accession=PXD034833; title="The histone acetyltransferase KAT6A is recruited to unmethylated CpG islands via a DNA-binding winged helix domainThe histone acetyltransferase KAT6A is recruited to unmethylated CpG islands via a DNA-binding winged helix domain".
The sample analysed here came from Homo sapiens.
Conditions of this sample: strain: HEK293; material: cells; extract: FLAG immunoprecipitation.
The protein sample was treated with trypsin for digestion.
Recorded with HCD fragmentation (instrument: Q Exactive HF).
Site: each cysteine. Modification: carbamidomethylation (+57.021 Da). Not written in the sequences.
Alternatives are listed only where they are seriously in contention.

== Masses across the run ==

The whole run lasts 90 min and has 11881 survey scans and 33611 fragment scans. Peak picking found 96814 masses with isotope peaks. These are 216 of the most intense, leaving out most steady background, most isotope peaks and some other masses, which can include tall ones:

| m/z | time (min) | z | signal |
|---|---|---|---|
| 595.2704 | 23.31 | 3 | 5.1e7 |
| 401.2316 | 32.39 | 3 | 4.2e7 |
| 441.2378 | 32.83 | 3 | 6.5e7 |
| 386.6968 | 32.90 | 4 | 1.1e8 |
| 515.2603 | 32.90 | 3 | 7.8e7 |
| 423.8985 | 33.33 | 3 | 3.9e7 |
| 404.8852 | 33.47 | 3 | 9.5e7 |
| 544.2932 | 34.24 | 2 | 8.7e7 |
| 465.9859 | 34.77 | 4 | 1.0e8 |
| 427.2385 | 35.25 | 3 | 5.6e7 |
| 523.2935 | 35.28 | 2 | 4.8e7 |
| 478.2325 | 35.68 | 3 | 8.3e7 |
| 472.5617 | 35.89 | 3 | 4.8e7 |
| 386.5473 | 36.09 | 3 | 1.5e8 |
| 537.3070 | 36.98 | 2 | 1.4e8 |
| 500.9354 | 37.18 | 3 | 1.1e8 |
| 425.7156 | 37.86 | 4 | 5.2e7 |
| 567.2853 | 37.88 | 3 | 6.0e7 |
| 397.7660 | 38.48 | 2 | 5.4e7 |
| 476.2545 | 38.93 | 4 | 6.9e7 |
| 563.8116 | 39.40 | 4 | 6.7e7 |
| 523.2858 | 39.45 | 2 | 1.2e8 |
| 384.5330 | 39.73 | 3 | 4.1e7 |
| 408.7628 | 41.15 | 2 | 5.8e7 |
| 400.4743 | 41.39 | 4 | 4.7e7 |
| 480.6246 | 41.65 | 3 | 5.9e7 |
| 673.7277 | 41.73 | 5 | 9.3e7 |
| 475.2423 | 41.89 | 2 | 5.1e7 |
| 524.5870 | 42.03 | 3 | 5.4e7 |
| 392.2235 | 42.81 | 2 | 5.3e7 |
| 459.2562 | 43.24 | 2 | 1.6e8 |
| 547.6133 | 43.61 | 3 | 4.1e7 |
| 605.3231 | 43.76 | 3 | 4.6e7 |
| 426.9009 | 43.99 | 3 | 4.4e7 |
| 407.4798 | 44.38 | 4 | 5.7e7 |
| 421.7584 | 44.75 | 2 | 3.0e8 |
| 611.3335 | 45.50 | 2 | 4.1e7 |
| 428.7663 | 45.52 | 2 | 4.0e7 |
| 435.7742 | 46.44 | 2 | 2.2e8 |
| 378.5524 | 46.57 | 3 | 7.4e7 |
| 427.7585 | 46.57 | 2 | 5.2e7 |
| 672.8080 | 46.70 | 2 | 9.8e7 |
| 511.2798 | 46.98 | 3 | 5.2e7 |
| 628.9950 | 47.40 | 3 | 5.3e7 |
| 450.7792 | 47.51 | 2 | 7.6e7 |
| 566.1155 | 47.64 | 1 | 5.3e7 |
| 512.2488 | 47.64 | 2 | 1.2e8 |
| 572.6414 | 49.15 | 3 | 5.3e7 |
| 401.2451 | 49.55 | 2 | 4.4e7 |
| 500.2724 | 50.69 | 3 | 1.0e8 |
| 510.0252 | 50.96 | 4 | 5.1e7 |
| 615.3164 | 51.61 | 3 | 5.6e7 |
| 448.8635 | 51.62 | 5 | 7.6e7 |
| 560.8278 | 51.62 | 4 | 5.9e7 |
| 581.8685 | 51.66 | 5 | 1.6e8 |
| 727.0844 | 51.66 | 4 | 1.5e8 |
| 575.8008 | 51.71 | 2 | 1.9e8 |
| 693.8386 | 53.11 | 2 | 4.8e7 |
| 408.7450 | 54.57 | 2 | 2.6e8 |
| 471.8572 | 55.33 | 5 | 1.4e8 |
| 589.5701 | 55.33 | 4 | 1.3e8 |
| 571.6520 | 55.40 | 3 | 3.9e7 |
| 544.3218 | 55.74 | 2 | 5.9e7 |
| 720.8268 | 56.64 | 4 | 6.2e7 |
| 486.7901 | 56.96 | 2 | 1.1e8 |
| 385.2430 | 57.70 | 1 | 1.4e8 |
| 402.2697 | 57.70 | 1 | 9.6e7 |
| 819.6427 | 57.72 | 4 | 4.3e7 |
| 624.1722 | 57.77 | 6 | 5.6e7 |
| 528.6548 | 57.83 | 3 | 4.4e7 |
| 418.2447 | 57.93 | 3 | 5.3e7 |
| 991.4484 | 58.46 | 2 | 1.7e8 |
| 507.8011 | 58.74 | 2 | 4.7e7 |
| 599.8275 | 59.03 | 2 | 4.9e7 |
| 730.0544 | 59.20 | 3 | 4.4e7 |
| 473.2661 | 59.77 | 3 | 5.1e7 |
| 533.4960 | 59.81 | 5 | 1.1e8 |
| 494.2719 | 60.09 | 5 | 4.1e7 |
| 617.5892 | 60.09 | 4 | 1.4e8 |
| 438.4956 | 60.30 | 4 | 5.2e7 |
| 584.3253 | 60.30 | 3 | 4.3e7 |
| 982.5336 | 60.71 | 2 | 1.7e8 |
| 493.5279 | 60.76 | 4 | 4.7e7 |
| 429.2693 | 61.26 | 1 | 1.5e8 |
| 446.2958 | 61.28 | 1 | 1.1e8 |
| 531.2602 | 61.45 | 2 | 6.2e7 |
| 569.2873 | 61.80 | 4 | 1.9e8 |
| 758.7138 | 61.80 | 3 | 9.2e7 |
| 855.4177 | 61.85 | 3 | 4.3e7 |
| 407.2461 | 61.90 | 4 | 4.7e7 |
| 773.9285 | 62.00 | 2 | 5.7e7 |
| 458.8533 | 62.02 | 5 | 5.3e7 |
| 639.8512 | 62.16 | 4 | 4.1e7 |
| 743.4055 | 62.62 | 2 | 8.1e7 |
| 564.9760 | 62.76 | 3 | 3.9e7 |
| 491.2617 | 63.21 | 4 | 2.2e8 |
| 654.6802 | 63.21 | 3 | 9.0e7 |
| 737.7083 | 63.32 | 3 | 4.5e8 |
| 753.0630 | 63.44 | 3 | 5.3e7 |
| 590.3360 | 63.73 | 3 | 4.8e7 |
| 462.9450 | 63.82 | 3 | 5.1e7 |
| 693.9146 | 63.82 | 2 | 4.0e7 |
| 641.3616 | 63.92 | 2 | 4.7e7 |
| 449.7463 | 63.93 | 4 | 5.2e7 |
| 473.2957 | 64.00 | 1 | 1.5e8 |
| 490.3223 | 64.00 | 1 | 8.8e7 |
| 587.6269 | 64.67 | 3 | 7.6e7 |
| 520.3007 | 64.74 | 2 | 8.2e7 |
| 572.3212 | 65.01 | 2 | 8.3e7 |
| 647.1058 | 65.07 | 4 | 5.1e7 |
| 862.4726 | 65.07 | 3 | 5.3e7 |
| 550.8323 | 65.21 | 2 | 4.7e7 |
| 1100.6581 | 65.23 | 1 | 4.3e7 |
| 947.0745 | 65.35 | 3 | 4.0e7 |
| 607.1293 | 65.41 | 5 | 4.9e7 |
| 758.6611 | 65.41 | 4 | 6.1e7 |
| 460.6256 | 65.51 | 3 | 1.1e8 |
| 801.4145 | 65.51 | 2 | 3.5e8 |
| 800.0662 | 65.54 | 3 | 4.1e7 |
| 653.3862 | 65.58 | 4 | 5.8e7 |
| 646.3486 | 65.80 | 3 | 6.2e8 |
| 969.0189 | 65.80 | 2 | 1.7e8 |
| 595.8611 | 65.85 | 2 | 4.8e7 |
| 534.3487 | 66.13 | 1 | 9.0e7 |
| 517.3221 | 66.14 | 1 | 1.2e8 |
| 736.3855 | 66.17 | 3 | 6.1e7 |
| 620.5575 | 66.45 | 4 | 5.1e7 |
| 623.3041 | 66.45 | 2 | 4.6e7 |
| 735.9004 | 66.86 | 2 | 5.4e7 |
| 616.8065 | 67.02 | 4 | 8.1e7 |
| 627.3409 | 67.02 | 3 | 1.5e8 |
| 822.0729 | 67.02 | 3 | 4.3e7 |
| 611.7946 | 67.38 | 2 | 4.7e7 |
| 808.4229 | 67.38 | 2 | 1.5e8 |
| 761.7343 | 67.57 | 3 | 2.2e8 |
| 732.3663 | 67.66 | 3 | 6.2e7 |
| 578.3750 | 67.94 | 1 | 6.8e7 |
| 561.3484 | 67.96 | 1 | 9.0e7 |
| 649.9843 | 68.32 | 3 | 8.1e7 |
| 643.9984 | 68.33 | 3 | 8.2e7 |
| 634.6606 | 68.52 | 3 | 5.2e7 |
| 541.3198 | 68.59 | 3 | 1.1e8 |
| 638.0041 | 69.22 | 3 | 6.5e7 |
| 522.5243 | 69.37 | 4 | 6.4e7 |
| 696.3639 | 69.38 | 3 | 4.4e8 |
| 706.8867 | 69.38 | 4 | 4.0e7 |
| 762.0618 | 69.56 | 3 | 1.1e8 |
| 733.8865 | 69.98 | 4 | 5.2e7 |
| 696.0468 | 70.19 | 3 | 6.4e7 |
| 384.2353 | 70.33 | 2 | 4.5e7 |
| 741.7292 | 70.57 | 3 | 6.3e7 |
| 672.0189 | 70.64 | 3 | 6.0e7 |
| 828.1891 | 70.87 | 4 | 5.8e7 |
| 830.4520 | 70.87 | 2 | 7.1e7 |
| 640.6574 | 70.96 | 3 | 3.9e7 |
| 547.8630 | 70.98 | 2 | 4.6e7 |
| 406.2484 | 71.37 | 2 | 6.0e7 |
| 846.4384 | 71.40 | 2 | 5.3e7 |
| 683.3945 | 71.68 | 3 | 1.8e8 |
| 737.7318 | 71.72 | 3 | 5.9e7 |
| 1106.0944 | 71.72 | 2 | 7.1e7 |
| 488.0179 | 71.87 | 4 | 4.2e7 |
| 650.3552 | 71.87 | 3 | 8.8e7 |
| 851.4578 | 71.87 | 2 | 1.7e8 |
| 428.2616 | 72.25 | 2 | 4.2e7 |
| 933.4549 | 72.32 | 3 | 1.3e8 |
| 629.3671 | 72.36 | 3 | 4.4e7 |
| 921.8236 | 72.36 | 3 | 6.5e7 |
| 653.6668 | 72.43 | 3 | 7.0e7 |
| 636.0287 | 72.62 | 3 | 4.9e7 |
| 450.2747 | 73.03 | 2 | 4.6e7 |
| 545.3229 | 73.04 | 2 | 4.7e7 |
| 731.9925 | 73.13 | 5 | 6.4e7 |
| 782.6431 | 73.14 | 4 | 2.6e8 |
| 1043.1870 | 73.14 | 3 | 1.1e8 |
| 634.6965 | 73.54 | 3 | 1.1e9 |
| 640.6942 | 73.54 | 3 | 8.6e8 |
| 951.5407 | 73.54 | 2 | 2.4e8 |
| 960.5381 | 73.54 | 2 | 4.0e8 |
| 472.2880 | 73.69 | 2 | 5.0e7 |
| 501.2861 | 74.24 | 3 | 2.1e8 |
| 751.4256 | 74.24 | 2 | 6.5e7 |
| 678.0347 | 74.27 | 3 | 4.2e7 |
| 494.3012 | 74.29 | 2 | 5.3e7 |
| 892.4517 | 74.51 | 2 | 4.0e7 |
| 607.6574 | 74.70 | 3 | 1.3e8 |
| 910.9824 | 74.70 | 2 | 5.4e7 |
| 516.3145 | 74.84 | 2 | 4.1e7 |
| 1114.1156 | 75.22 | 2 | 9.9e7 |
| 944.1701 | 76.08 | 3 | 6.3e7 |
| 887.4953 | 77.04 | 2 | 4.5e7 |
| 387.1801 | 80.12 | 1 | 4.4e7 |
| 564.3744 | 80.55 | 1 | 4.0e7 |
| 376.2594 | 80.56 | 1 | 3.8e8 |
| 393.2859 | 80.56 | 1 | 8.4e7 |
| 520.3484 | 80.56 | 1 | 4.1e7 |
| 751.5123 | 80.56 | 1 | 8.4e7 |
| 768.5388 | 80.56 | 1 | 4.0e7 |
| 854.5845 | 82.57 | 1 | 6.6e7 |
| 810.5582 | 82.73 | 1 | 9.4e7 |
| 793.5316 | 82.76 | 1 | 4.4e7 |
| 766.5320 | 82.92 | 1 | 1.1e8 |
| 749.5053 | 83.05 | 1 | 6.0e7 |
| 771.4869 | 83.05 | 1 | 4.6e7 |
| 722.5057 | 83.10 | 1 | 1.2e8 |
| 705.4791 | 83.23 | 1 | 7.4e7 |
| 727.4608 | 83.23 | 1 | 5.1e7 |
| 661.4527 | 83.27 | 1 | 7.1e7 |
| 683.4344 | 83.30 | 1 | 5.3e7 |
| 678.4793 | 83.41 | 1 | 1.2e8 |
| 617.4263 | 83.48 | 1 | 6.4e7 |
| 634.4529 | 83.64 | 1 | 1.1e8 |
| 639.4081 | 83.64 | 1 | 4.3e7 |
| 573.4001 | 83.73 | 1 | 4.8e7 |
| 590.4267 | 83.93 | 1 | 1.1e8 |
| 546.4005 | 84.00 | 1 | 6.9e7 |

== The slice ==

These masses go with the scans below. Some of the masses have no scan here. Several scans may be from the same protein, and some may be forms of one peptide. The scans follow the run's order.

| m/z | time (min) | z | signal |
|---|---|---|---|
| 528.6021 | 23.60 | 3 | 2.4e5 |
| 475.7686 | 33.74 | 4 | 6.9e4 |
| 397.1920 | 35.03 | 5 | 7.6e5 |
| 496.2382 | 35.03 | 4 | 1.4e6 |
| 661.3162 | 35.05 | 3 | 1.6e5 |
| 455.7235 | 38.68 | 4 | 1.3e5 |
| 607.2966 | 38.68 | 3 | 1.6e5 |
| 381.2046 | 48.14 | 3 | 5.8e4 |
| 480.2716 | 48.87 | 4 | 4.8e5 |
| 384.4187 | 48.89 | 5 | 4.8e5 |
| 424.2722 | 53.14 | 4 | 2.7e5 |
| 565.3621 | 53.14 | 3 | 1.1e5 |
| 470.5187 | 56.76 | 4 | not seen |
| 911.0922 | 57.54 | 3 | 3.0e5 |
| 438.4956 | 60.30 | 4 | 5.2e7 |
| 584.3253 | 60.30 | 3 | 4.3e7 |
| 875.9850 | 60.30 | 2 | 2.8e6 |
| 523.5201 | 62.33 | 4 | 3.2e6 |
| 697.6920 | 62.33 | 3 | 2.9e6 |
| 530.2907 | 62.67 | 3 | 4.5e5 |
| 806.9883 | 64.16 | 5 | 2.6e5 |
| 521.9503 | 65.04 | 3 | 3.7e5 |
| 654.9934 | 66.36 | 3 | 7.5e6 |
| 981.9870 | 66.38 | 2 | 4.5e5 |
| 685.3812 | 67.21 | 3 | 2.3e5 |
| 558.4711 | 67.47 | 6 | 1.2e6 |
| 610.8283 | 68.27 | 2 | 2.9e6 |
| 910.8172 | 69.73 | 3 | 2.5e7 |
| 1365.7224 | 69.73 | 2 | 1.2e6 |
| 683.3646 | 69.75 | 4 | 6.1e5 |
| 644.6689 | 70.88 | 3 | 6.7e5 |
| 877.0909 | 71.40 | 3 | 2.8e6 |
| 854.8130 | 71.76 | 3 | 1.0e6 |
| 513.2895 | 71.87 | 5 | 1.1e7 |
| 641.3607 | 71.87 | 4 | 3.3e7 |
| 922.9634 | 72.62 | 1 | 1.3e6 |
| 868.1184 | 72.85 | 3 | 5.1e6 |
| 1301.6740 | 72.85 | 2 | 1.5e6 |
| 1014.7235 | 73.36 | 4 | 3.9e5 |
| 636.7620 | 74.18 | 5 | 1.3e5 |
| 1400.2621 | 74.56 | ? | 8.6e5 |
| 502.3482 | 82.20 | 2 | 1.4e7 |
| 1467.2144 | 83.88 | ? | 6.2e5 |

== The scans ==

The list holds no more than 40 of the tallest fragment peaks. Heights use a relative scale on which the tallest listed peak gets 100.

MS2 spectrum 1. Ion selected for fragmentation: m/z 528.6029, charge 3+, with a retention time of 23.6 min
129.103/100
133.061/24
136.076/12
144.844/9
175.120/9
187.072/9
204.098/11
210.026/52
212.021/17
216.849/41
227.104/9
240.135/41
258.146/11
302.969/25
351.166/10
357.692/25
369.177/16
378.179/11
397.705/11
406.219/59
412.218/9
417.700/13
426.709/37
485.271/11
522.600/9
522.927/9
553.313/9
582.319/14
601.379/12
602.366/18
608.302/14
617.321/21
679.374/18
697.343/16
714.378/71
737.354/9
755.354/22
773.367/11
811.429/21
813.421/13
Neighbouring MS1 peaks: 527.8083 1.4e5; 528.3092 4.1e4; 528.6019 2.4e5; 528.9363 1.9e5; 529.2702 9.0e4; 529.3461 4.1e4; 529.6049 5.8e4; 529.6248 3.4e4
Peak annotations: y1 133.061; y2 204.098; y6 617.321; y7 714.378; y7++ 357.692; y8 811.429; y8++ 406.219; b2 258.146; b6 773.367; y2-NH3 187.072; y8-NH3++ 397.705; b2-H2O 240.135; b3-H2O 369.177; b6-H2O 755.354; b6-H2O++ 378.179; b7-H2O++ 426.709; prec-H2O+++ 522.600; prec-NH3+++ 522.927; internal-EP 227.104; internal-PGEK 412.218
Possible sequences:
1. EKEKEEPPGEKVAN (highly likely, 90%)
Protein: Mitochondrial inner membrane m-AAA protease component AFG3L2 (AFG3L2, Q9Y4W6)

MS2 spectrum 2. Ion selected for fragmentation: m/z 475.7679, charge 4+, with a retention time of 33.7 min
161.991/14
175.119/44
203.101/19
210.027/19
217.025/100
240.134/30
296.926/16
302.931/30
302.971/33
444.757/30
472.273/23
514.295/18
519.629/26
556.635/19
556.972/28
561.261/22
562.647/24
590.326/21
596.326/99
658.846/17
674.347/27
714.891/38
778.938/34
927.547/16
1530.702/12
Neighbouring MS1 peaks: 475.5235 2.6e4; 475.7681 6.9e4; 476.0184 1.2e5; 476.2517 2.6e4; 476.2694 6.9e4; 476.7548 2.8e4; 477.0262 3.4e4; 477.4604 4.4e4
Peak annotations: y1 175.119; y4 561.261; y5 674.347; y11++ 714.891; y12++ 778.938; y12+++ 519.629; y13+++ 562.647; y14+++ 596.326; b4 472.273
Possible sequences:
1. ITEKLEKQQKIEQER (almost certain, 99%)
Protein: SWI/SNF-related matrix-associated actin-dependent regulator of chromatin subfamily A member 4 (SMARCA4, P51532)

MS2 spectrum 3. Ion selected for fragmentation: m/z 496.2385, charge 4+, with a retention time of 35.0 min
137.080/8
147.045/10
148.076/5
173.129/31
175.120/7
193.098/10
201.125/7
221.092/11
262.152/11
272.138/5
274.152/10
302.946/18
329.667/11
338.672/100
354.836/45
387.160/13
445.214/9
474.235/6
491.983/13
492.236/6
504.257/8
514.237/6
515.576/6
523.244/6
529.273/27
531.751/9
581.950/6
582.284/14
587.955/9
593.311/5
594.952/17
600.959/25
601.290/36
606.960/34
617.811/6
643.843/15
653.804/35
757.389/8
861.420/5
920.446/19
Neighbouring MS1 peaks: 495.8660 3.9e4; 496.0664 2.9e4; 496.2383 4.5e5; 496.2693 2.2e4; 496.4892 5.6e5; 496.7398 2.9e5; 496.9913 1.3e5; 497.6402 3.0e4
Peak annotations: y1 175.120; y2 262.152; y4++ 274.152; y5++ 338.672; y7++ 474.235; y8++ 531.751; y8+++ 354.836; y10+++ 445.214; y14+++ 587.955; y15+++ 606.960; b2 221.092; b8 920.446; b11++ 653.804; y5-H2O++ 329.667; y8-NH3++ 523.244; a2 193.098; prec-NH3++++ 491.983; internal-SI-CO 173.129; internal-SI 201.125; internal-DR 272.138; internal-DRD 387.160; prec-NH3++++ isotope 492.236
Possible sequences:
1. YGSIIDRDDRDERESR (almost certain, 99%)
Protein: RNA-binding protein 5 (RBM5, P52756)

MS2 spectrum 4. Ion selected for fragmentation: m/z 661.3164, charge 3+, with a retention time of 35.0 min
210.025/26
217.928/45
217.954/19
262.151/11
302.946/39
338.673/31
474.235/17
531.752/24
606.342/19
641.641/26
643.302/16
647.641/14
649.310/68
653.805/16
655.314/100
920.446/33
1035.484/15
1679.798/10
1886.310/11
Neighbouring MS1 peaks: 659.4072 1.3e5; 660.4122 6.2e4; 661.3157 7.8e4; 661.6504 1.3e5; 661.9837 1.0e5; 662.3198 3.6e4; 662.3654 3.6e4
The same neutral mass as scan 3, in a different charge state and at about the same time. Recurring here: scan 3's b8, b11++, y2, y5++, y7++ and y8++.
Peak annotations: y2 262.151; y5++ 338.673; y7++ 474.235; y8++ 531.752; b6 649.310; b8 920.446; b9 1035.484; b11++ 653.805; prec-H2O+++ 655.314
Possible sequences:
1. YGSIIDRDDRDERESR (highly likely, 90%)
Protein: RNA-binding protein 5 (RBM5, P52756)

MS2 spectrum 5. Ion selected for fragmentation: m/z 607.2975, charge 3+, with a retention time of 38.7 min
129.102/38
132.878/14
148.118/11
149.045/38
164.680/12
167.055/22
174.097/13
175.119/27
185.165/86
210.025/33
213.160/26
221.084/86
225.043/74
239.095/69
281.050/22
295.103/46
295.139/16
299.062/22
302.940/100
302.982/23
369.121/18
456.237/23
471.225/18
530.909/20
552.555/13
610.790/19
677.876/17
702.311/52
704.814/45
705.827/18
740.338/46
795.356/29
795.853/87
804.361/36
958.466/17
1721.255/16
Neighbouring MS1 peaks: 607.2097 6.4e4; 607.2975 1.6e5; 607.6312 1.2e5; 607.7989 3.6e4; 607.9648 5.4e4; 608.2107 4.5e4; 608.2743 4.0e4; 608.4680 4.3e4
Peak annotations: y1 175.119; y6 702.311; y8 958.466; y10++ 610.790; y12++ 704.814; y13++ 740.338; y14++ 804.361; b2 213.160; y8-NH3++ 471.225; y14-H2O++ 795.356; y14-NH3++ 795.853; a2 185.165
Possible sequences:
1. VIQAGMFDQKSSSHER (highly likely, 90%)
Protein: SWI/SNF-related matrix-associated actin-dependent regulator of chromatin subfamily A member 4 (SMARCA4, P51532) (or a close relative)

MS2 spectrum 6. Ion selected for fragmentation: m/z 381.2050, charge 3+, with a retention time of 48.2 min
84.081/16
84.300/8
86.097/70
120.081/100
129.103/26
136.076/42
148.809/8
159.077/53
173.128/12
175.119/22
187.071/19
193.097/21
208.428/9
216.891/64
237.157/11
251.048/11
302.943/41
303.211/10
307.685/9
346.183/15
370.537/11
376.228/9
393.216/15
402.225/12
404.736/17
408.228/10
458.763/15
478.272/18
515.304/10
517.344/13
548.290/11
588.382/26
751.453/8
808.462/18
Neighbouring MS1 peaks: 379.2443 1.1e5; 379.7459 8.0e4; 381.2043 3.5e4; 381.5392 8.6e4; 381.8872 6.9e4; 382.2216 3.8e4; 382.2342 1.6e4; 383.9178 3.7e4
Peak annotations: y1 175.119; y2 303.211; y4 517.344; y5 588.382; y6 751.453; y6++ 376.228; y7 808.462; y7++ 404.736; y8++ 478.272; b2 187.071; a2 159.077; imm K-NH3 84.081; imm L/I 86.097; imm F 120.081; imm Y 136.076
Possible sequences:
1. DAFGYATLKR (almost certain, 99%)
Protein: Rapamycin-insensitive companion of mTOR (RICTOR, Q6R327)

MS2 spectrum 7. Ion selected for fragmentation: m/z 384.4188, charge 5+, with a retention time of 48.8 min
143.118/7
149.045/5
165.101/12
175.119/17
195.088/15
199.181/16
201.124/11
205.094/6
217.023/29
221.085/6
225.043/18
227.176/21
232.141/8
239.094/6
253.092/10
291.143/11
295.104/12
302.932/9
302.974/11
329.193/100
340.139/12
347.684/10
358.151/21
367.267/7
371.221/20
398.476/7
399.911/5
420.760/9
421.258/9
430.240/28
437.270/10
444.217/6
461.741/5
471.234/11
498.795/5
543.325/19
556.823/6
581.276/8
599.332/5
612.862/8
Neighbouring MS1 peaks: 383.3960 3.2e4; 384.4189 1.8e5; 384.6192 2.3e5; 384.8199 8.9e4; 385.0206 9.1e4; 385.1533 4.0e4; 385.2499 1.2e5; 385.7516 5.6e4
Peak annotations: y1 175.119; y2 232.141; y3 329.193; y3++ 165.101; y4 444.217; y5 581.276; y5++ 291.143; y6++ 347.684; y8++ 461.741; b2 195.088; b3 358.151; b4 471.234; b5 599.332; b9++ 498.795; b11++ 612.862; b3-H2O 340.139; internal-II-CO 199.181; internal-II 227.176; internal-HD 253.092
Possible sequences:
1. HGYIKGIVKDIIHDPGR (almost certain, 99%)
Protein: Large ribosomal subunit protein uL2 (RPL8, P62917)

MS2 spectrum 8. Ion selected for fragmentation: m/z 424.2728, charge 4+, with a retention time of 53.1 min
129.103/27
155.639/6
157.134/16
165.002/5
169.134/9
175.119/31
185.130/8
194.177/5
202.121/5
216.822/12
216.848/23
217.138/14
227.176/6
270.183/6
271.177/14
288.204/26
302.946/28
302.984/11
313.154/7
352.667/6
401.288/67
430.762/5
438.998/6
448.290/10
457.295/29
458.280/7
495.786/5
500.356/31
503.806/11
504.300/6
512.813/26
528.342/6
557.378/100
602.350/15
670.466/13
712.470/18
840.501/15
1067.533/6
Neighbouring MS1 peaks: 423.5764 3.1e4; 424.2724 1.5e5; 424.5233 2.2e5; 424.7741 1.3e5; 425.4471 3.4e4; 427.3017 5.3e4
Peak annotations: y1 175.119; y2 288.204; y3 401.288; y4 500.356; y5 557.378; y6 670.466; b2 185.130; b7 712.470; b10++ 512.813; y2-NH3 271.177; b10-H2O++ 503.806; b10-NH3++ 504.300; a2 157.134; internal-IL 227.176; internal-IGV 270.183; internal-PSQ 313.154
Possible sequences:
1. LAKKGLTPSQIGVILR (almost certain, 99%)
Protein: Small ribosomal subunit protein uS15 (RPS13, P62277)

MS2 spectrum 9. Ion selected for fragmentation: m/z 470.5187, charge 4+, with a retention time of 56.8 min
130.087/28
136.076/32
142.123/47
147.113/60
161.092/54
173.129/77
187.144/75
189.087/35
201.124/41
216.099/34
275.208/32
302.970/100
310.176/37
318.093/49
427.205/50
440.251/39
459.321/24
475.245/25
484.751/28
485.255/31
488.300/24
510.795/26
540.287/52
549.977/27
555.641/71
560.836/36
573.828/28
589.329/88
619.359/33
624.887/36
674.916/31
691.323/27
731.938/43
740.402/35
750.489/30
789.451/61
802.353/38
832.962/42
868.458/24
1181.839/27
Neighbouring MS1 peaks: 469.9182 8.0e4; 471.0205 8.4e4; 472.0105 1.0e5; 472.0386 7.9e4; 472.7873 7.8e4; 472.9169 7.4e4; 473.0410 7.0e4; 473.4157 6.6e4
Peak annotations: y1 147.113; y2 275.208; y4 459.321; y6 750.489; y9++ 560.836; y10++ 624.887; y12++ 731.938; y12+++ 488.300; y13++ 789.451; y14++ 832.962; y14+++ 555.641; y15+++ 589.329; y1-NH3 130.087; a2 187.144; internal-TS-CO 161.092; internal-TS 189.087; internal-SDD 318.093; imm Y 136.076
Possible sequences:
1. LTSDDVKEQIYKLAKK (almost certain, 99%)
Protein: Small ribosomal subunit protein uS15 (RPS13, P62277)

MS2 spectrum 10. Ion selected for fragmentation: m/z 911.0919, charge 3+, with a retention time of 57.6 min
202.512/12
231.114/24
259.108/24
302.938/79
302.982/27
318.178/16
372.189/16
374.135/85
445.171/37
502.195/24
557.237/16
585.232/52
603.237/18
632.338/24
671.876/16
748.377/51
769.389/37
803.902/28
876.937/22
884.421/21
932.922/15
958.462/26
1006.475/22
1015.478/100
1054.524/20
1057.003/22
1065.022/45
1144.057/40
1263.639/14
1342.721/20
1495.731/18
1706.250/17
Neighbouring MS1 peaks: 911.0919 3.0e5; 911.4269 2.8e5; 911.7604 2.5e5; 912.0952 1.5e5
Peak annotations: y3 318.178; y6 632.338; y7 769.389; y8 884.421; y10 1054.524; y14 1495.731; y14++ 748.377; y16++ 876.937; y17++ 958.462; y18++ 1015.478; y19++ 1065.022; y21++ 1144.057; b2 259.108; b3 374.135; b4 445.171; b5 502.195; b6 603.237; y15-NH3++ 803.902; y18-H2O++ 1006.475; b6-H2O 585.232; a2 231.114; internal-GTVN 372.189
Possible sequences:
1. (-17.03)-QFDAGTVNYEQPTKDGIDHSNIGNK (almost certain, 99%)
Protein: RNA-binding protein 5 (RBM5, P52756)

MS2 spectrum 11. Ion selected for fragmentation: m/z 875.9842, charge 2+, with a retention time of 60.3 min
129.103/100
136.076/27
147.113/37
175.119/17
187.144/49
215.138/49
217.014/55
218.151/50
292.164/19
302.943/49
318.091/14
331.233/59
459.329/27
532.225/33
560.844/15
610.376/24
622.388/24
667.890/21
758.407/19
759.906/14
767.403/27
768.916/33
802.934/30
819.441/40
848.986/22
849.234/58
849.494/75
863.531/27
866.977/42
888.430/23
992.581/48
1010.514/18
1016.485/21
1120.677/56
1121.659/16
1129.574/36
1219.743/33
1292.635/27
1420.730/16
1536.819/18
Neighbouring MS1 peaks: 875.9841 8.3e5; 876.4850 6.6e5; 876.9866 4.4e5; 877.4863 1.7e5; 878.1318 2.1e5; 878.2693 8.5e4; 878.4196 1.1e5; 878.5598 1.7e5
Against scan 9, the neutral mass is about 128.09 Da lighter. Shared peaks include that scan's y1. Shifted by that mass, divided by the ion's charge: that scan's y4 to 331.233 (y3 here), y6 to 622.388 (y5 here), y10++ to 560.844 (y9++ here), y12++ to 667.890 (y11++ here), y14++ to 768.916 (y13++ here).
Peak annotations: y1 147.113; y2 218.151; y3 331.233; y4 459.329; y5 622.388; y7 863.531; y8 992.581; y9 1120.677; y9++ 560.844; y10 1219.743; y10++ 610.376; y11++ 667.890; y13 1536.819; y13++ 768.916; y14++ 819.441; b2 215.138; b5 532.225; b8 888.430; b9 1016.485; b10 1129.574; b11 1292.635; b12 1420.730; b13++ 767.403; b14++ 802.934; y1-H2O 129.103; y13-H2O++ 759.906; b13-H2O++ 758.407; a2 187.144; prec-H2O++ 866.977; internal-YK 292.164; internal-SDD 318.091; imm Y 136.076
Possible sequences:
1. LTSDDVKEQIYKLAK (almost certain, 99%)
Protein: Small ribosomal subunit protein uS15 (RPS13, P62277)

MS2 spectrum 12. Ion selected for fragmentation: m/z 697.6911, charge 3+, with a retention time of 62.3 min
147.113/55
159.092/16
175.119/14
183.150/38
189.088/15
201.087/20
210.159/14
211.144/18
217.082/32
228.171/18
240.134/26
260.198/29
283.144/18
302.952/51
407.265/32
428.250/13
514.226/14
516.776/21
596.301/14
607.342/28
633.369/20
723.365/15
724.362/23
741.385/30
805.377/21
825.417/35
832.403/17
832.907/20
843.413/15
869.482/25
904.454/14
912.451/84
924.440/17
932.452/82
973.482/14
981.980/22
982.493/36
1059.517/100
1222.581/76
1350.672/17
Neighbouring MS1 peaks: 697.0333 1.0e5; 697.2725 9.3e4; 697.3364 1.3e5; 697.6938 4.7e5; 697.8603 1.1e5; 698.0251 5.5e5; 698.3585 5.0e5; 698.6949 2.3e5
Peak annotations: y1 147.113; y2 260.198; y3 407.265; y5 607.342; y7 825.417; y8 912.451; y9 1059.517; y10 1222.581; y11 1350.672; y14++ 832.403; y16++ 932.452; y17++ 981.980; b2 228.171; b4 428.250; b7 741.385; b8 869.482; b9++ 516.776; y17-NH3++ 973.482; b2-H2O 210.159; b2-NH3 211.144; b6-NH3 596.301; b7-NH3 724.362; internal-AE 201.087; y14++ isotope 832.907
Possible sequences:
1. KVAEANQKYFSSMAEFLK (almost certain, 99%)
Protein: U4/U6 small nuclear ribonucleoprotein Prp31 (PRPF31, Q8WWY3)

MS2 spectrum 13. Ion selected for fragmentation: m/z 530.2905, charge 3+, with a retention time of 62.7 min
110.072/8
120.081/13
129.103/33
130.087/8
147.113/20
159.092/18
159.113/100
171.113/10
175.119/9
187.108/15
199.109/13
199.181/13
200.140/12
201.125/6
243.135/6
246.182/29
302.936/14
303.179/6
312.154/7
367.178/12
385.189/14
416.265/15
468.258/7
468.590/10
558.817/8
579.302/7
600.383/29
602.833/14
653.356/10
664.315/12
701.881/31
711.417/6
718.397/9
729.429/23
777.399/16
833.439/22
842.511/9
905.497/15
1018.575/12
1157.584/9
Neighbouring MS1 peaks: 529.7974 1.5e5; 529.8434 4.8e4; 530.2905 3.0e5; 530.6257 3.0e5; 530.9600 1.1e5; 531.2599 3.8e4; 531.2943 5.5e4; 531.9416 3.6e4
Peak annotations: y1 147.113; y2 246.182; y6 664.315; y7 777.399; y8 905.497; y9 1018.575; y10++ 602.833; y11++ 653.356; y12++ 701.881; y12+++ 468.258; b2 187.108; y1-H2O 129.103; y1-NH3 130.087; a2 159.113; internal-PT-CO 171.113; internal-PT 199.109; internal-PTW-H2O 367.178; internal-PTW 385.189; imm W 159.092; y12+++ isotope 468.590
Possible sequences:
1. SVPTWLKLTSDDVK (almost certain, 99%)
Protein: Small ribosomal subunit protein uS15 (RPS13, P62277)
Likely co-fragmented peptide: ESLEALLQR, 2+, precursor 529.79. Ions: y1 175.119; y2 303.179; y3 416.265; y5 600.383; y6 729.429; y7 842.511

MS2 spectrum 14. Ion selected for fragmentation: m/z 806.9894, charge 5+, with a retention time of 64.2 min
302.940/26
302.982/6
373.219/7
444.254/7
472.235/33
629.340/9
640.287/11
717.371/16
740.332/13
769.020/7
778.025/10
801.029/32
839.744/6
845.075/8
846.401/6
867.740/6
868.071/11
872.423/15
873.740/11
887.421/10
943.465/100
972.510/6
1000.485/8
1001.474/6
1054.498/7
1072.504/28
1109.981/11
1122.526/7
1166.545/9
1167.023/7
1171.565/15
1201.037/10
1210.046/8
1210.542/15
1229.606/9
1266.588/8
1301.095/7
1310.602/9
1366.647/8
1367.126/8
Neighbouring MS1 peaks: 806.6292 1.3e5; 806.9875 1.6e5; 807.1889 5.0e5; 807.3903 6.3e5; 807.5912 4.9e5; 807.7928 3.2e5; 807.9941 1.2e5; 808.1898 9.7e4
Peak annotations: y5 717.371; y6 846.401; y7 943.465; y7++ 472.235; y8 1072.504; y9 1171.565; b21+++ 769.020; b23++ 1210.046; b24++ 1266.588; b25+++ 873.740; b26++ 1366.647; y8-H2O 1054.498; b23-H2O++ 1201.037; b25-H2O++ 1301.095; b23++ isotope 1210.542
Possible sequences:
1. LSPSTSGPHSHDYLPQEREGEGGLSLQVEPEWRNEL (highly likely, 90%)
Protein: Helicase MOV-10 (MOV10, Q9HCE1)

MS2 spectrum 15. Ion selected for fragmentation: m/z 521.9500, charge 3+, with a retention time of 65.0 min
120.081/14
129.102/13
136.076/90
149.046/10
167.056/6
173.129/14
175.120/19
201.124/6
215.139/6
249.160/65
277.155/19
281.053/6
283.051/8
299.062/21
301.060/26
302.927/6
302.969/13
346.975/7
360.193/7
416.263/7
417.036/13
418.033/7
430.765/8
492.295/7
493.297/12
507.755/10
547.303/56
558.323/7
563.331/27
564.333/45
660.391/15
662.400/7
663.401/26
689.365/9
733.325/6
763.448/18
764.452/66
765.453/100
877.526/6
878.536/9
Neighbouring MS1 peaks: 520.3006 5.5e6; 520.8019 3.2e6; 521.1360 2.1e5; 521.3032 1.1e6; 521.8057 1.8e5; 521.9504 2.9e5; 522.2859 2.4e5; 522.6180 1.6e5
Peak annotations: y1 175.120; y3 416.263; y4 547.303; y5 660.391; b6 558.323; b7 689.365
Possible sequences:
1. GGTKTLMNTIMQLR (highly likely, 90%)
Protein: SWI/SNF-related matrix-associated actin-dependent regulator of chromatin subfamily A member 4 (SMARCA4, P51532)

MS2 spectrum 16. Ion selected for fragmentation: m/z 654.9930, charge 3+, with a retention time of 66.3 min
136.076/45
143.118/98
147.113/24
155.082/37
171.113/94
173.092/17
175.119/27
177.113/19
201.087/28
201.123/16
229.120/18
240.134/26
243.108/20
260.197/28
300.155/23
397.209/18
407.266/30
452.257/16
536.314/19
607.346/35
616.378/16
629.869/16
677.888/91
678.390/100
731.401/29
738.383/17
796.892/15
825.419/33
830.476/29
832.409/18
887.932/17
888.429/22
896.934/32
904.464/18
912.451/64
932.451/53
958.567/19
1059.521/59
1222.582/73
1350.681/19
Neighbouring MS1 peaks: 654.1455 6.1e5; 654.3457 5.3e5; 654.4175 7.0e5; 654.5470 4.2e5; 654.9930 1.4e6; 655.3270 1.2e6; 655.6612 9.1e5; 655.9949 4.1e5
Compared with scan 12, this peptide measures about 128.09 Da lighter. Shared peaks include scan 12's y5, y7, y8, y9, y10, y11, y14++ and y16++. Moved by the same mass: scan 12's b4 to 300.155 (b3 here).
Peak annotations: y1 147.113; y2 260.197; y3 407.266; y4 536.314; y5 607.346; y6 738.383; y7 825.419; y8 912.451; y9 1059.521; y10 1222.582; y11 1350.681; y13++ 796.892; y14++ 832.409; y15++ 896.934; y16++ 932.451; b2 171.113; b3 300.155; y15-H2O++ 887.932; a2 143.118; internal-AE-CO 173.092; internal-AE 201.087; internal-NQ 243.108; imm Y 136.076; y15-H2O++ isotope 888.429
Possible sequences:
1. VAEANQKYFSSMAEFLK (almost certain, 99%)
Protein: U4/U6 small nuclear ribonucleoprotein Prp31 (PRPF31, Q8WWY3)

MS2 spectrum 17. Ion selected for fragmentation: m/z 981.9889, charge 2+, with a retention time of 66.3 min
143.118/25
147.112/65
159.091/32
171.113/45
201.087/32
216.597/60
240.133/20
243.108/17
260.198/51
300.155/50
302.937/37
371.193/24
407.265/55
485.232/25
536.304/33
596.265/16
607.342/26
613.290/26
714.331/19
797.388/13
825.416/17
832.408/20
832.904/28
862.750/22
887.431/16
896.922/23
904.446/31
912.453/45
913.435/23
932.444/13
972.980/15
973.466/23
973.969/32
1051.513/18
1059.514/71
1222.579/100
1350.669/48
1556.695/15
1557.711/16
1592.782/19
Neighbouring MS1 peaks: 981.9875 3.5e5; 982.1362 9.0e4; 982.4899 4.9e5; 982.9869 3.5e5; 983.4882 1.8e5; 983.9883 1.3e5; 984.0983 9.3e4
Same neutral mass as scan 16, in a different charge state and at about the same time. Shared peaks include scan 16's y7, y8, y9, y10, y11, y14++, y15++ and y16++.
Peak annotations: y1 147.112; y2 260.198; y3 407.265; y4 536.304; y5 607.342; y7 825.416; y8 912.453; y9 1059.514; y10 1222.579; y11 1350.669; y13 1592.782; y14++ 832.408; y15++ 896.922; y16++ 932.444; b2 171.113; b3 300.155; b4 371.193; b5 485.232; b6 613.290; b8 904.446; b9 1051.513; b13++ 714.331; b14 1556.695; b6-NH3 596.265; b8-NH3 887.431; a2 143.118; prec-H2O++ 972.980; prec-NH3++ 973.466; internal-AE 201.087; internal-NQ 243.108; y14++ isotope 832.904; prec-NH3++ isotope 973.969
Possible sequences:
1. VAEANQKYFSSMAEFLK (almost certain, 99%)
Protein: U4/U6 small nuclear ribonucleoprotein Prp31 (PRPF31, Q8WWY3)

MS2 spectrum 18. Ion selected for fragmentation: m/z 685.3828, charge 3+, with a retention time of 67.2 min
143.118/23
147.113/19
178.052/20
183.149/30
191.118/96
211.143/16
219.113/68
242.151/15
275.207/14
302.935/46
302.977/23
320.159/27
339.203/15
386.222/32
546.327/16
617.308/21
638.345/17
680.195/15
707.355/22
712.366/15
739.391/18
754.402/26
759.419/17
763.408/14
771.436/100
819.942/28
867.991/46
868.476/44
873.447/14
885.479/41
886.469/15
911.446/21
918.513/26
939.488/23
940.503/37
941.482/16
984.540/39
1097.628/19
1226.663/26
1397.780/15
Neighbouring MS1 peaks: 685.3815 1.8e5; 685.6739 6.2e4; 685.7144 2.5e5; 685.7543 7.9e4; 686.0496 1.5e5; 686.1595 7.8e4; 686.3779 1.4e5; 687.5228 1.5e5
Peak annotations: y1 147.113; y2 275.207; y5 546.327; y7 771.436; y7++ 386.222; y8 885.479; y9 984.540; y10 1097.628; y11 1226.663; y16++ 867.991; y17++ 918.513; b2 219.113; b3 320.159; y7-NH3 754.402; b9-H2O 939.488; a2 191.118; internal-PL-CO 183.149; internal-PL 211.143; internal-LQ 242.151; internal-PLQ 339.203
Possible sequences:
1. AFTPLQGLEIVNPQAAEKK (almost certain, 99%)
Protein: U4/U6 small nuclear ribonucleoprotein Prp31 (PRPF31, Q8WWY3)

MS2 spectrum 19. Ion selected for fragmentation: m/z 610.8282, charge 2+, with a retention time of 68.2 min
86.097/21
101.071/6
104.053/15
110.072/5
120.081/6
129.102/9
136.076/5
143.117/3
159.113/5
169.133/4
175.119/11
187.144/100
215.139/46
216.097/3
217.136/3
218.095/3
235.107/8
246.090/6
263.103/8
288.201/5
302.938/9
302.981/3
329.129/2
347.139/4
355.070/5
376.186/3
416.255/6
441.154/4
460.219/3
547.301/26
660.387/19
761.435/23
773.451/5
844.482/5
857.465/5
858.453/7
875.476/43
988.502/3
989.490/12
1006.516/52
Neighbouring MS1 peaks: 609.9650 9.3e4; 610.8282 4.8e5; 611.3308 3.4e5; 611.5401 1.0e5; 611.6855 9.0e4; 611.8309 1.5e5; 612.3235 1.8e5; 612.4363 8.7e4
Against scan 15, this peptide measures about 343.19 Da lighter. The peaks in common include scan 15's y1, y4 and y5. Moved by the same mass: that scan's b6 to 215.139 (b2 here).
Peak annotations: y1 175.119; y2 288.201; y4 547.301; y5 660.387; y6 761.435; y7 875.476; y8 1006.516; b2 215.139; b4 460.219; y7-H2O 857.465; y7-NH3 858.453; y8-H2O 988.502; y8-NH3 989.490; a2 187.144; internal-NT 216.097; internal-MN-CO 218.095; internal-MN 246.090; internal-MNT-H2O 329.129; internal-MNT 347.139; imm L/I 86.097; imm Q 101.071; imm M 104.053
Possible sequences:
1. TLMNTIMQLR (almost certain, 99%)
Protein: SWI/SNF-related matrix-associated actin-dependent regulator of chromatin subfamily A member 4 (SMARCA4, P51532) (or a close relative)

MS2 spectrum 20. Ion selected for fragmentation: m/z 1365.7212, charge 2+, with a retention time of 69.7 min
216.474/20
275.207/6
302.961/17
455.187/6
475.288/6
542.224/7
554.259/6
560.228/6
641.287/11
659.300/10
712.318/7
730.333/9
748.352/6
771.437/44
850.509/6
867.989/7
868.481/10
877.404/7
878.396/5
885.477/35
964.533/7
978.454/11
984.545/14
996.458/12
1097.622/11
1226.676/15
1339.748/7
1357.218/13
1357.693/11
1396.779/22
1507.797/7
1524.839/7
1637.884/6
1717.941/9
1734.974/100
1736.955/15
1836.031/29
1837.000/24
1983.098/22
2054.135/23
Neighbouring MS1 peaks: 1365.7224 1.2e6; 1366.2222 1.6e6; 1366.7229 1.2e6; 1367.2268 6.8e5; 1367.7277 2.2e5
Compared with scan 18, the neutral mass is about 676.30 Da heavier. Recurring here: scan 18's y2, y7, y8, y9, y10, y11 and y16++. Shifted by that mass: scan 18's b3 to 996.458 (b11 here).
Peak annotations: y2 275.207; y4 475.288; y7 771.437; y8 885.477; y9 984.545; y10 1097.622; y11 1226.676; y12 1339.748; y13 1396.779; y14 1524.839; y16 1734.974; y16++ 867.989; y17 1836.031; y18 1983.098; y19 2054.135; b9 748.352; b11 996.458; y14-NH3 1507.797; y16-NH3 1717.941; b7-H2O 560.228; b8-H2O 659.300; b9-H2O 730.333; b10-H2O 877.404; b11-H2O 978.454; prec-NH3++ 1357.218
Possible sequences:
1. SSGTASSVAFTPLQGLEIVNPQAAEKK (almost certain, 99%)
Protein: U4/U6 small nuclear ribonucleoprotein Prp31 (PRPF31, Q8WWY3)

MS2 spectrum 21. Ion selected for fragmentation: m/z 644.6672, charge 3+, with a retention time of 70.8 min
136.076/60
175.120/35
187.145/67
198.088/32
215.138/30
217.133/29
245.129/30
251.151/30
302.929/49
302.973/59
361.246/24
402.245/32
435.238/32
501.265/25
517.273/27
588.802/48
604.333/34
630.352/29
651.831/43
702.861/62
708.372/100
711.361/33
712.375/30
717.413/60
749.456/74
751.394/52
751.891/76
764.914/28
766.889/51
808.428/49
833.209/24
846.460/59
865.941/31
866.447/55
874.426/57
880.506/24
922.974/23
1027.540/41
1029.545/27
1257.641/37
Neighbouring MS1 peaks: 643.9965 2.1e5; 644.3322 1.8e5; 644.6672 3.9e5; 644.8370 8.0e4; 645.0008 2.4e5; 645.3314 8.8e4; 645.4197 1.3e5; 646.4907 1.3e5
Peak annotations: y1 175.120; y4 402.245; y5 517.273; y6 630.352; y8 874.426; b11++ 651.831; b12++ 708.372; y13-H2O++ 751.891
Possible sequences:
1. KN(+0.98)APCILFIDEIDAVGR (about even, 50%)
Protein: Mitochondrial inner membrane m-AAA protease component AFG3L2 (AFG3L2, Q9Y4W6), if the peptide is right

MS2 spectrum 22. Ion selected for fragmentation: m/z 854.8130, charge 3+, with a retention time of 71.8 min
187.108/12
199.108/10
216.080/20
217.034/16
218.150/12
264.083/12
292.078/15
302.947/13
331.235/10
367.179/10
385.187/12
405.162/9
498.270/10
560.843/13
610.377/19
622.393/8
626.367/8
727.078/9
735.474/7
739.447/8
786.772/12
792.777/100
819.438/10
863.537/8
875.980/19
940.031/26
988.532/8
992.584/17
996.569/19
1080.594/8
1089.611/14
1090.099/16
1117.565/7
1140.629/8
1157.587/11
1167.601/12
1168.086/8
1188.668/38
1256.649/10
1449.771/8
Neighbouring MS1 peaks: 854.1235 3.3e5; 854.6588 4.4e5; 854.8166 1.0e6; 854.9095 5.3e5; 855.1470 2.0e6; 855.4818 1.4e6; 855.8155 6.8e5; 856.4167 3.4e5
Against scan 11, the neutral mass is about 811.46 Da heavier. Recurring here: scan 11's y2, y3, y5, y7, y8, y9++, y10++ and y14++.
Peak annotations: y2 218.150; y3 331.235; y5 622.393; y6 735.474; y7 863.537; y8 992.584; y9++ 560.843; y10++ 610.377; y12 1449.771; y14++ 819.438; y15++ 875.980; y16++ 940.031; y17++ 996.569; y18++ 1089.611; y20++ 1188.668; y20+++ 792.777; b2 187.108; y18-H2O++ 1080.594; internal-PT 199.108; internal-PTW-H2O 367.179; internal-PTW 385.187; internal-PTWL 498.270; internal-PTWLK 626.367; internal-PTWLKL 739.447
Possible sequences:
1. SVPTWLKLTSDDVKEQIYKLAK (almost certain, 99%)
Protein: Small ribosomal subunit protein uS15 (RPS13, P62277)

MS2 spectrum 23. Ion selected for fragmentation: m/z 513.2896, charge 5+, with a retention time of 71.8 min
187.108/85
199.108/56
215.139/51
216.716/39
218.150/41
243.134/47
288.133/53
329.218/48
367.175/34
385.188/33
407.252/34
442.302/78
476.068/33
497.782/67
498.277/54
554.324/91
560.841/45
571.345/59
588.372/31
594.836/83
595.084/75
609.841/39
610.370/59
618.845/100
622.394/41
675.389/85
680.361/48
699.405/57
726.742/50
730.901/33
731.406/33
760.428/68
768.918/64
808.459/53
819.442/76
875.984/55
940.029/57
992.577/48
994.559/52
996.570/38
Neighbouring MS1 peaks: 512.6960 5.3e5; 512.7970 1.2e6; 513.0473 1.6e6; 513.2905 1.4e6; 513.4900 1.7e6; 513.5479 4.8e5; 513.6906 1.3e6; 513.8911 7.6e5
Same neutral mass as scan 22, at another charge and at about the same time. The peaks in common include scan 22's y5, y8, y9++, y10++, y14++, y15++, y16++ and y17++.
Peak annotations: y2 218.150; y5 622.394; y8 992.577; y9++ 560.841; y10++ 610.370; y10+++ 407.252; y13++ 768.918; y14++ 819.442; y15++ 875.984; y16++ 940.029; y17++ 996.570; y18+++ 726.742; y19+++ 760.428; y20^5 476.068; b2 187.108; y4-NH3 442.302; internal-PTW-H2O 367.175; internal-PTW 385.188
Possible sequences:
1. SVPTWLKLTSDDVKEQIYKLAK (almost certain, 99%)
Protein: Small ribosomal subunit protein uS15 (RPS13, P62277)

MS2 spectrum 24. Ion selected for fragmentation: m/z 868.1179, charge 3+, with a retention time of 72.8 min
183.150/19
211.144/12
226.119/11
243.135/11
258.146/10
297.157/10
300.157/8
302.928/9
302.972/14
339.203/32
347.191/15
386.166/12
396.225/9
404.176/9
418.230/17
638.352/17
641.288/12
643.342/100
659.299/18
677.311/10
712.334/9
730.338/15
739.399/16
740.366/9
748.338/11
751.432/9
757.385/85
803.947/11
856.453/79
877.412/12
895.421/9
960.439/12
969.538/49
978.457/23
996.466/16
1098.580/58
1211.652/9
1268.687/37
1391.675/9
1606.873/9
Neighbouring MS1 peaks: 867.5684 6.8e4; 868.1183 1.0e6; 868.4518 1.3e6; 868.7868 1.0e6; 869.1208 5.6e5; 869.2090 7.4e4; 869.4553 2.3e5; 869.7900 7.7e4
Relative to scan 20, the neutral mass is about 128.10 Da lighter. The peaks in common include that scan's b11. Shifted by that mass: that scan's y4 to 347.191 (y3 here), y7 to 643.342 (y6 here), y8 to 757.385 (y7 here), y9 to 856.453 (y8 here), y10 to 969.538 (y9 here).
Peak annotations: y3 347.191; y4 418.230; y6 643.342; y7 757.385; y8 856.453; y9 969.538; y10 1098.580; y12 1268.687; y15 1606.873; y15++ 803.947; b5 404.176; b8 677.311; b10 895.421; b11 996.466; b15 1391.675; y2-H2O 258.146; b5-H2O 386.166; b8-H2O 659.299; b9-H2O 730.338; b10-H2O 877.412; b11-H2O 978.457; internal-PL-CO 183.150; internal-PL 211.144; internal-PQ 226.119; internal-LE 243.135; internal-PQA 297.157; internal-GLE 300.157; internal-PLQ 339.203; internal-PLQG 396.225; internal-PLQGLE 638.352
Possible sequences:
1. SSGTASSVAFTPLQGLEIVNPQAAEK (almost certain, 99%)
Protein: U4/U6 small nuclear ribonucleoprotein Prp31 (PRPF31, Q8WWY3)

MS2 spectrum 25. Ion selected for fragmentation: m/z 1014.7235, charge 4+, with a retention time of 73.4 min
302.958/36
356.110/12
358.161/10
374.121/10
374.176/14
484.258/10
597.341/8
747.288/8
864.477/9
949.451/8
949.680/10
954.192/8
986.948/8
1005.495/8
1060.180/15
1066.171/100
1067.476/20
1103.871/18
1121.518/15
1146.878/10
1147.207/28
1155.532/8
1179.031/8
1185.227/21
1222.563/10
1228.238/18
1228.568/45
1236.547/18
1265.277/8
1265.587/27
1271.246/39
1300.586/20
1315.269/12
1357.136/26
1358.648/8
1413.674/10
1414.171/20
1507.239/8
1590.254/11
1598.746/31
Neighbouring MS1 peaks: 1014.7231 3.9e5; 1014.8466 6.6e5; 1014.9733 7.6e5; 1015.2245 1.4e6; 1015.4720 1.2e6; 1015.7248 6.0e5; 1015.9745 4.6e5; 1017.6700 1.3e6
Peak annotations: y18++ 1121.518; y19++ 1179.031; y20++ 1236.547; y21++ 1300.586; y22++ 1357.136; y23++ 1413.674; y26++ 1598.746; y26+++ 1066.171; y27+++ 1103.871; y28+++ 1146.878; y29+++ 1185.227; y30+++ 1228.238; y31+++ 1271.246; b3 374.176; b6 747.288; y26-NH3++ 1590.254; internal-EED-H2O 356.110; internal-DEL 358.161; internal-EED 374.121; internal-LPSW 484.258; internal-PSWII 597.341; y28+++ isotope 1147.207; y30+++ isotope 1228.568; y23++ isotope 1414.171
Possible sequences:
1. LMEEDELPSWIIKDDAEVERLTCEEEEEKMFGR (highly likely, 90%)
Protein: SWI/SNF-related matrix-associated actin-dependent regulator of chromatin subfamily A member 4 (SMARCA4, P51532)

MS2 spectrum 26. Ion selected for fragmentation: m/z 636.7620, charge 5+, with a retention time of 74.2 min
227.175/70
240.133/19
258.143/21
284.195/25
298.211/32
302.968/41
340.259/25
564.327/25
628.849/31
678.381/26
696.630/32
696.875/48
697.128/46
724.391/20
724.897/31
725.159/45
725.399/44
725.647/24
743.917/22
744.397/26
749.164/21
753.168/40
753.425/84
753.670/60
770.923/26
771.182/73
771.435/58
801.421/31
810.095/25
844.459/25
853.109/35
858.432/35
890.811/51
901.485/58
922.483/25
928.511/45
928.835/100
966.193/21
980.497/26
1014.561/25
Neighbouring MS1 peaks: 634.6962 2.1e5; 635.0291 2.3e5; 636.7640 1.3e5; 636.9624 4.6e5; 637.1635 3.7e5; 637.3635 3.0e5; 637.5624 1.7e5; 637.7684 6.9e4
Peak annotations: y7 844.459; y8 901.485; y9 1014.561; y10++ 564.327; y11++ 628.849; y12++ 678.381; y14++ 801.421; y15++ 858.432; y16++ 922.483; y19+++ 724.391; y21+++ 810.095; y22+++ 853.109; y23+++ 890.811; y24+++ 928.511; y25+++ 966.193; b3 284.195; y2-H2O 258.143; internal-ALL 298.211; internal-LLL 340.259
Possible sequences:
1. VALLLLEKEVLDKNDMVELLGPRPFAEK (almost certain, 99%)
Protein: Mitochondrial inner membrane m-AAA protease component AFG3L2 (AFG3L2, Q9Y4W6)

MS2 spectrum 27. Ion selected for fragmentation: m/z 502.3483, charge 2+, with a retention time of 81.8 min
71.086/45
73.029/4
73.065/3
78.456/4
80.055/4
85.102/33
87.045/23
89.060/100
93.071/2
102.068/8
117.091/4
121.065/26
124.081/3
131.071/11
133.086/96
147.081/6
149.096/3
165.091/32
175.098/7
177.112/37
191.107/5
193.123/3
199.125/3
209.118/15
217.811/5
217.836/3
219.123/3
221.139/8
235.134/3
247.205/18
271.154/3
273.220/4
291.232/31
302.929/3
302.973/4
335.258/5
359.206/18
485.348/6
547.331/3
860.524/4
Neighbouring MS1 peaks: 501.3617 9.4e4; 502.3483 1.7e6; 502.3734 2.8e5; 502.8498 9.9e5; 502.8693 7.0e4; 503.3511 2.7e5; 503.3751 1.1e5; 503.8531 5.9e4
Peak annotations: nothing assigned
Possible sequences: unidentified

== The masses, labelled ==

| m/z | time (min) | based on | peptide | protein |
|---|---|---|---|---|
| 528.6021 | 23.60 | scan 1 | EKEKEEPPGEKVAN | AFG3L2 |
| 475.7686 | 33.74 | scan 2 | ITEKLEKQQKIEQER | SMARCA4 |
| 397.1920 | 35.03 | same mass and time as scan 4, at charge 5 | YGSIIDRDDRDERESR | RBM5 |
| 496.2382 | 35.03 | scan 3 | YGSIIDRDDRDERESR | RBM5 |
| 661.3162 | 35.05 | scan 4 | YGSIIDRDDRDERESR | RBM5 |
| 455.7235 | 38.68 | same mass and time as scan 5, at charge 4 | VIQAGMFDQKSSSHER | SMARCA4 (or a close relative) |
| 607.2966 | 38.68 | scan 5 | VIQAGMFDQKSSSHER | SMARCA4 (or a close relative) |
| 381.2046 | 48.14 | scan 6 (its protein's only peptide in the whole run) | DAFGYATLKR | RICTOR (rests on one peptide) |
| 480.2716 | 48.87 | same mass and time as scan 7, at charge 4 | HGYIKGIVKDIIHDPGR | RPL8 |
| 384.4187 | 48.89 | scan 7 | HGYIKGIVKDIIHDPGR | RPL8 |
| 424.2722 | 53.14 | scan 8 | LAKKGLTPSQIGVILR | RPS13 |
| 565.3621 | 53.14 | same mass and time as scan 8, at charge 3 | LAKKGLTPSQIGVILR | RPS13 |
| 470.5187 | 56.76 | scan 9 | LTSDDVKEQIYKLAKK | RPS13 |
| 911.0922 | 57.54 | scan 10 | (-17.03)-QFDAGTVNYEQPTKDGIDHSNIGNK | RBM5 |
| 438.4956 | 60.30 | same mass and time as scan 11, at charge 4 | LTSDDVKEQIYKLAK | RPS13 |
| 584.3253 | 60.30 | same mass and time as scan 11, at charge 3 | LTSDDVKEQIYKLAK | RPS13 |
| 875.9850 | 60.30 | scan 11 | LTSDDVKEQIYKLAK | RPS13 |
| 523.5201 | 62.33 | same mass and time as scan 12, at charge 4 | KVAEANQKYFSSMAEFLK | PRPF31 |
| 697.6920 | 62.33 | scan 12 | KVAEANQKYFSSMAEFLK | PRPF31 |
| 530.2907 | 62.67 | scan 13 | SVPTWLKLTSDDVK | RPS13 |
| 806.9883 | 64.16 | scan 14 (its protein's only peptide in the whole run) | LSPSTSGPHSHDYLPQEREGEGGLSLQVEPEWRNEL | MOV10 (rests on one peptide) |
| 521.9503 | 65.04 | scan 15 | GGTKTLMNTIMQLR | SMARCA4 |
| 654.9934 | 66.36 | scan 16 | VAEANQKYFSSMAEFLK | PRPF31 |
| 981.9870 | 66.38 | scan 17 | VAEANQKYFSSMAEFLK | PRPF31 |
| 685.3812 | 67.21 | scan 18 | AFTPLQGLEIVNPQAAEKK | PRPF31 |
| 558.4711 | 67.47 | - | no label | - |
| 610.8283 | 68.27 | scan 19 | TLMNTIMQLR | SMARCA4 (or a close relative) |
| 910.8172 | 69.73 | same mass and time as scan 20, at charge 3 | SSGTASSVAFTPLQGLEIVNPQAAEKK | PRPF31 |
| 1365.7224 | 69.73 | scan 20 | SSGTASSVAFTPLQGLEIVNPQAAEKK | PRPF31 |
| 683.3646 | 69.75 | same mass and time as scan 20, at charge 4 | SSGTASSVAFTPLQGLEIVNPQAAEKK | PRPF31 |
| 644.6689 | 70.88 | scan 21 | KN(+0.98)APCILFIDEIDAVGR (uncertain) | AFG3L2, if the peptide is right |
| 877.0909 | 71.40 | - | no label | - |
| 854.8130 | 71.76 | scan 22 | SVPTWLKLTSDDVKEQIYKLAK | RPS13 |
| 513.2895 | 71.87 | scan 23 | SVPTWLKLTSDDVKEQIYKLAK | RPS13 |
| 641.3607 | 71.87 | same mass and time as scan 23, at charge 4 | SVPTWLKLTSDDVKEQIYKLAK | RPS13 |
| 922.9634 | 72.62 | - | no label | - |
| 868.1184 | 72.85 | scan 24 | SSGTASSVAFTPLQGLEIVNPQAAEK | PRPF31 |
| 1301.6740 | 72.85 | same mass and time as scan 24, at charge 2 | SSGTASSVAFTPLQGLEIVNPQAAEK | PRPF31 |
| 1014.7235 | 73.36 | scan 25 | LMEEDELPSWIIKDDAEVERLTCEEEEEKMFGR | SMARCA4 |
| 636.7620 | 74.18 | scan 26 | VALLLLEKEVLDKNDMVELLGPRPFAEK | AFG3L2 |
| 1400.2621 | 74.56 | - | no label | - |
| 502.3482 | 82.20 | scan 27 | likely an ethoxylated polymer, one of a series 44.026 Da apart in neutral mass | - |
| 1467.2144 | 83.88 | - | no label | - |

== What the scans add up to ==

- Scans 1 and 26: 2 peptides of Mitochondrial inner membrane m-AAA protease component AFG3L2 (AFG3L2, Q9Y4W6). These scans cover residues 726-753 and 784-797 of its 797 residues. Scan 21 may belong here too.
- Scans 2, 5, 15, 19 and 25: 5 peptides of SWI/SNF-related matrix-associated actin-dependent regulator of chromatin subfamily A member 4 (SMARCA4, P51532). These scans cover residues 452-466, 1030-1043, 1228-1243 and 1337-1369 of its 1647 residues. 2 of the peptides could also come from a close relative.
- Scans 3, 4 and 10: 2 peptides of RNA-binding protein 5 (RBM5, P52756). These scans cover residues 16-31 and 725-749 of its 815 residues.
- Scans 8, 9, 11, 13, 22 and 23: 5 peptides of Small ribosomal subunit protein uS15 (RPS13, P62277). These scans cover residues 21-55 of its 151 residues.
- Scans 12, 16, 17, 18, 20 and 24: 5 peptides of U4/U6 small nuclear ribonucleoprotein Prp31 (PRPF31, Q8WWY3). These scans cover residues 445-488 of its 499 residues.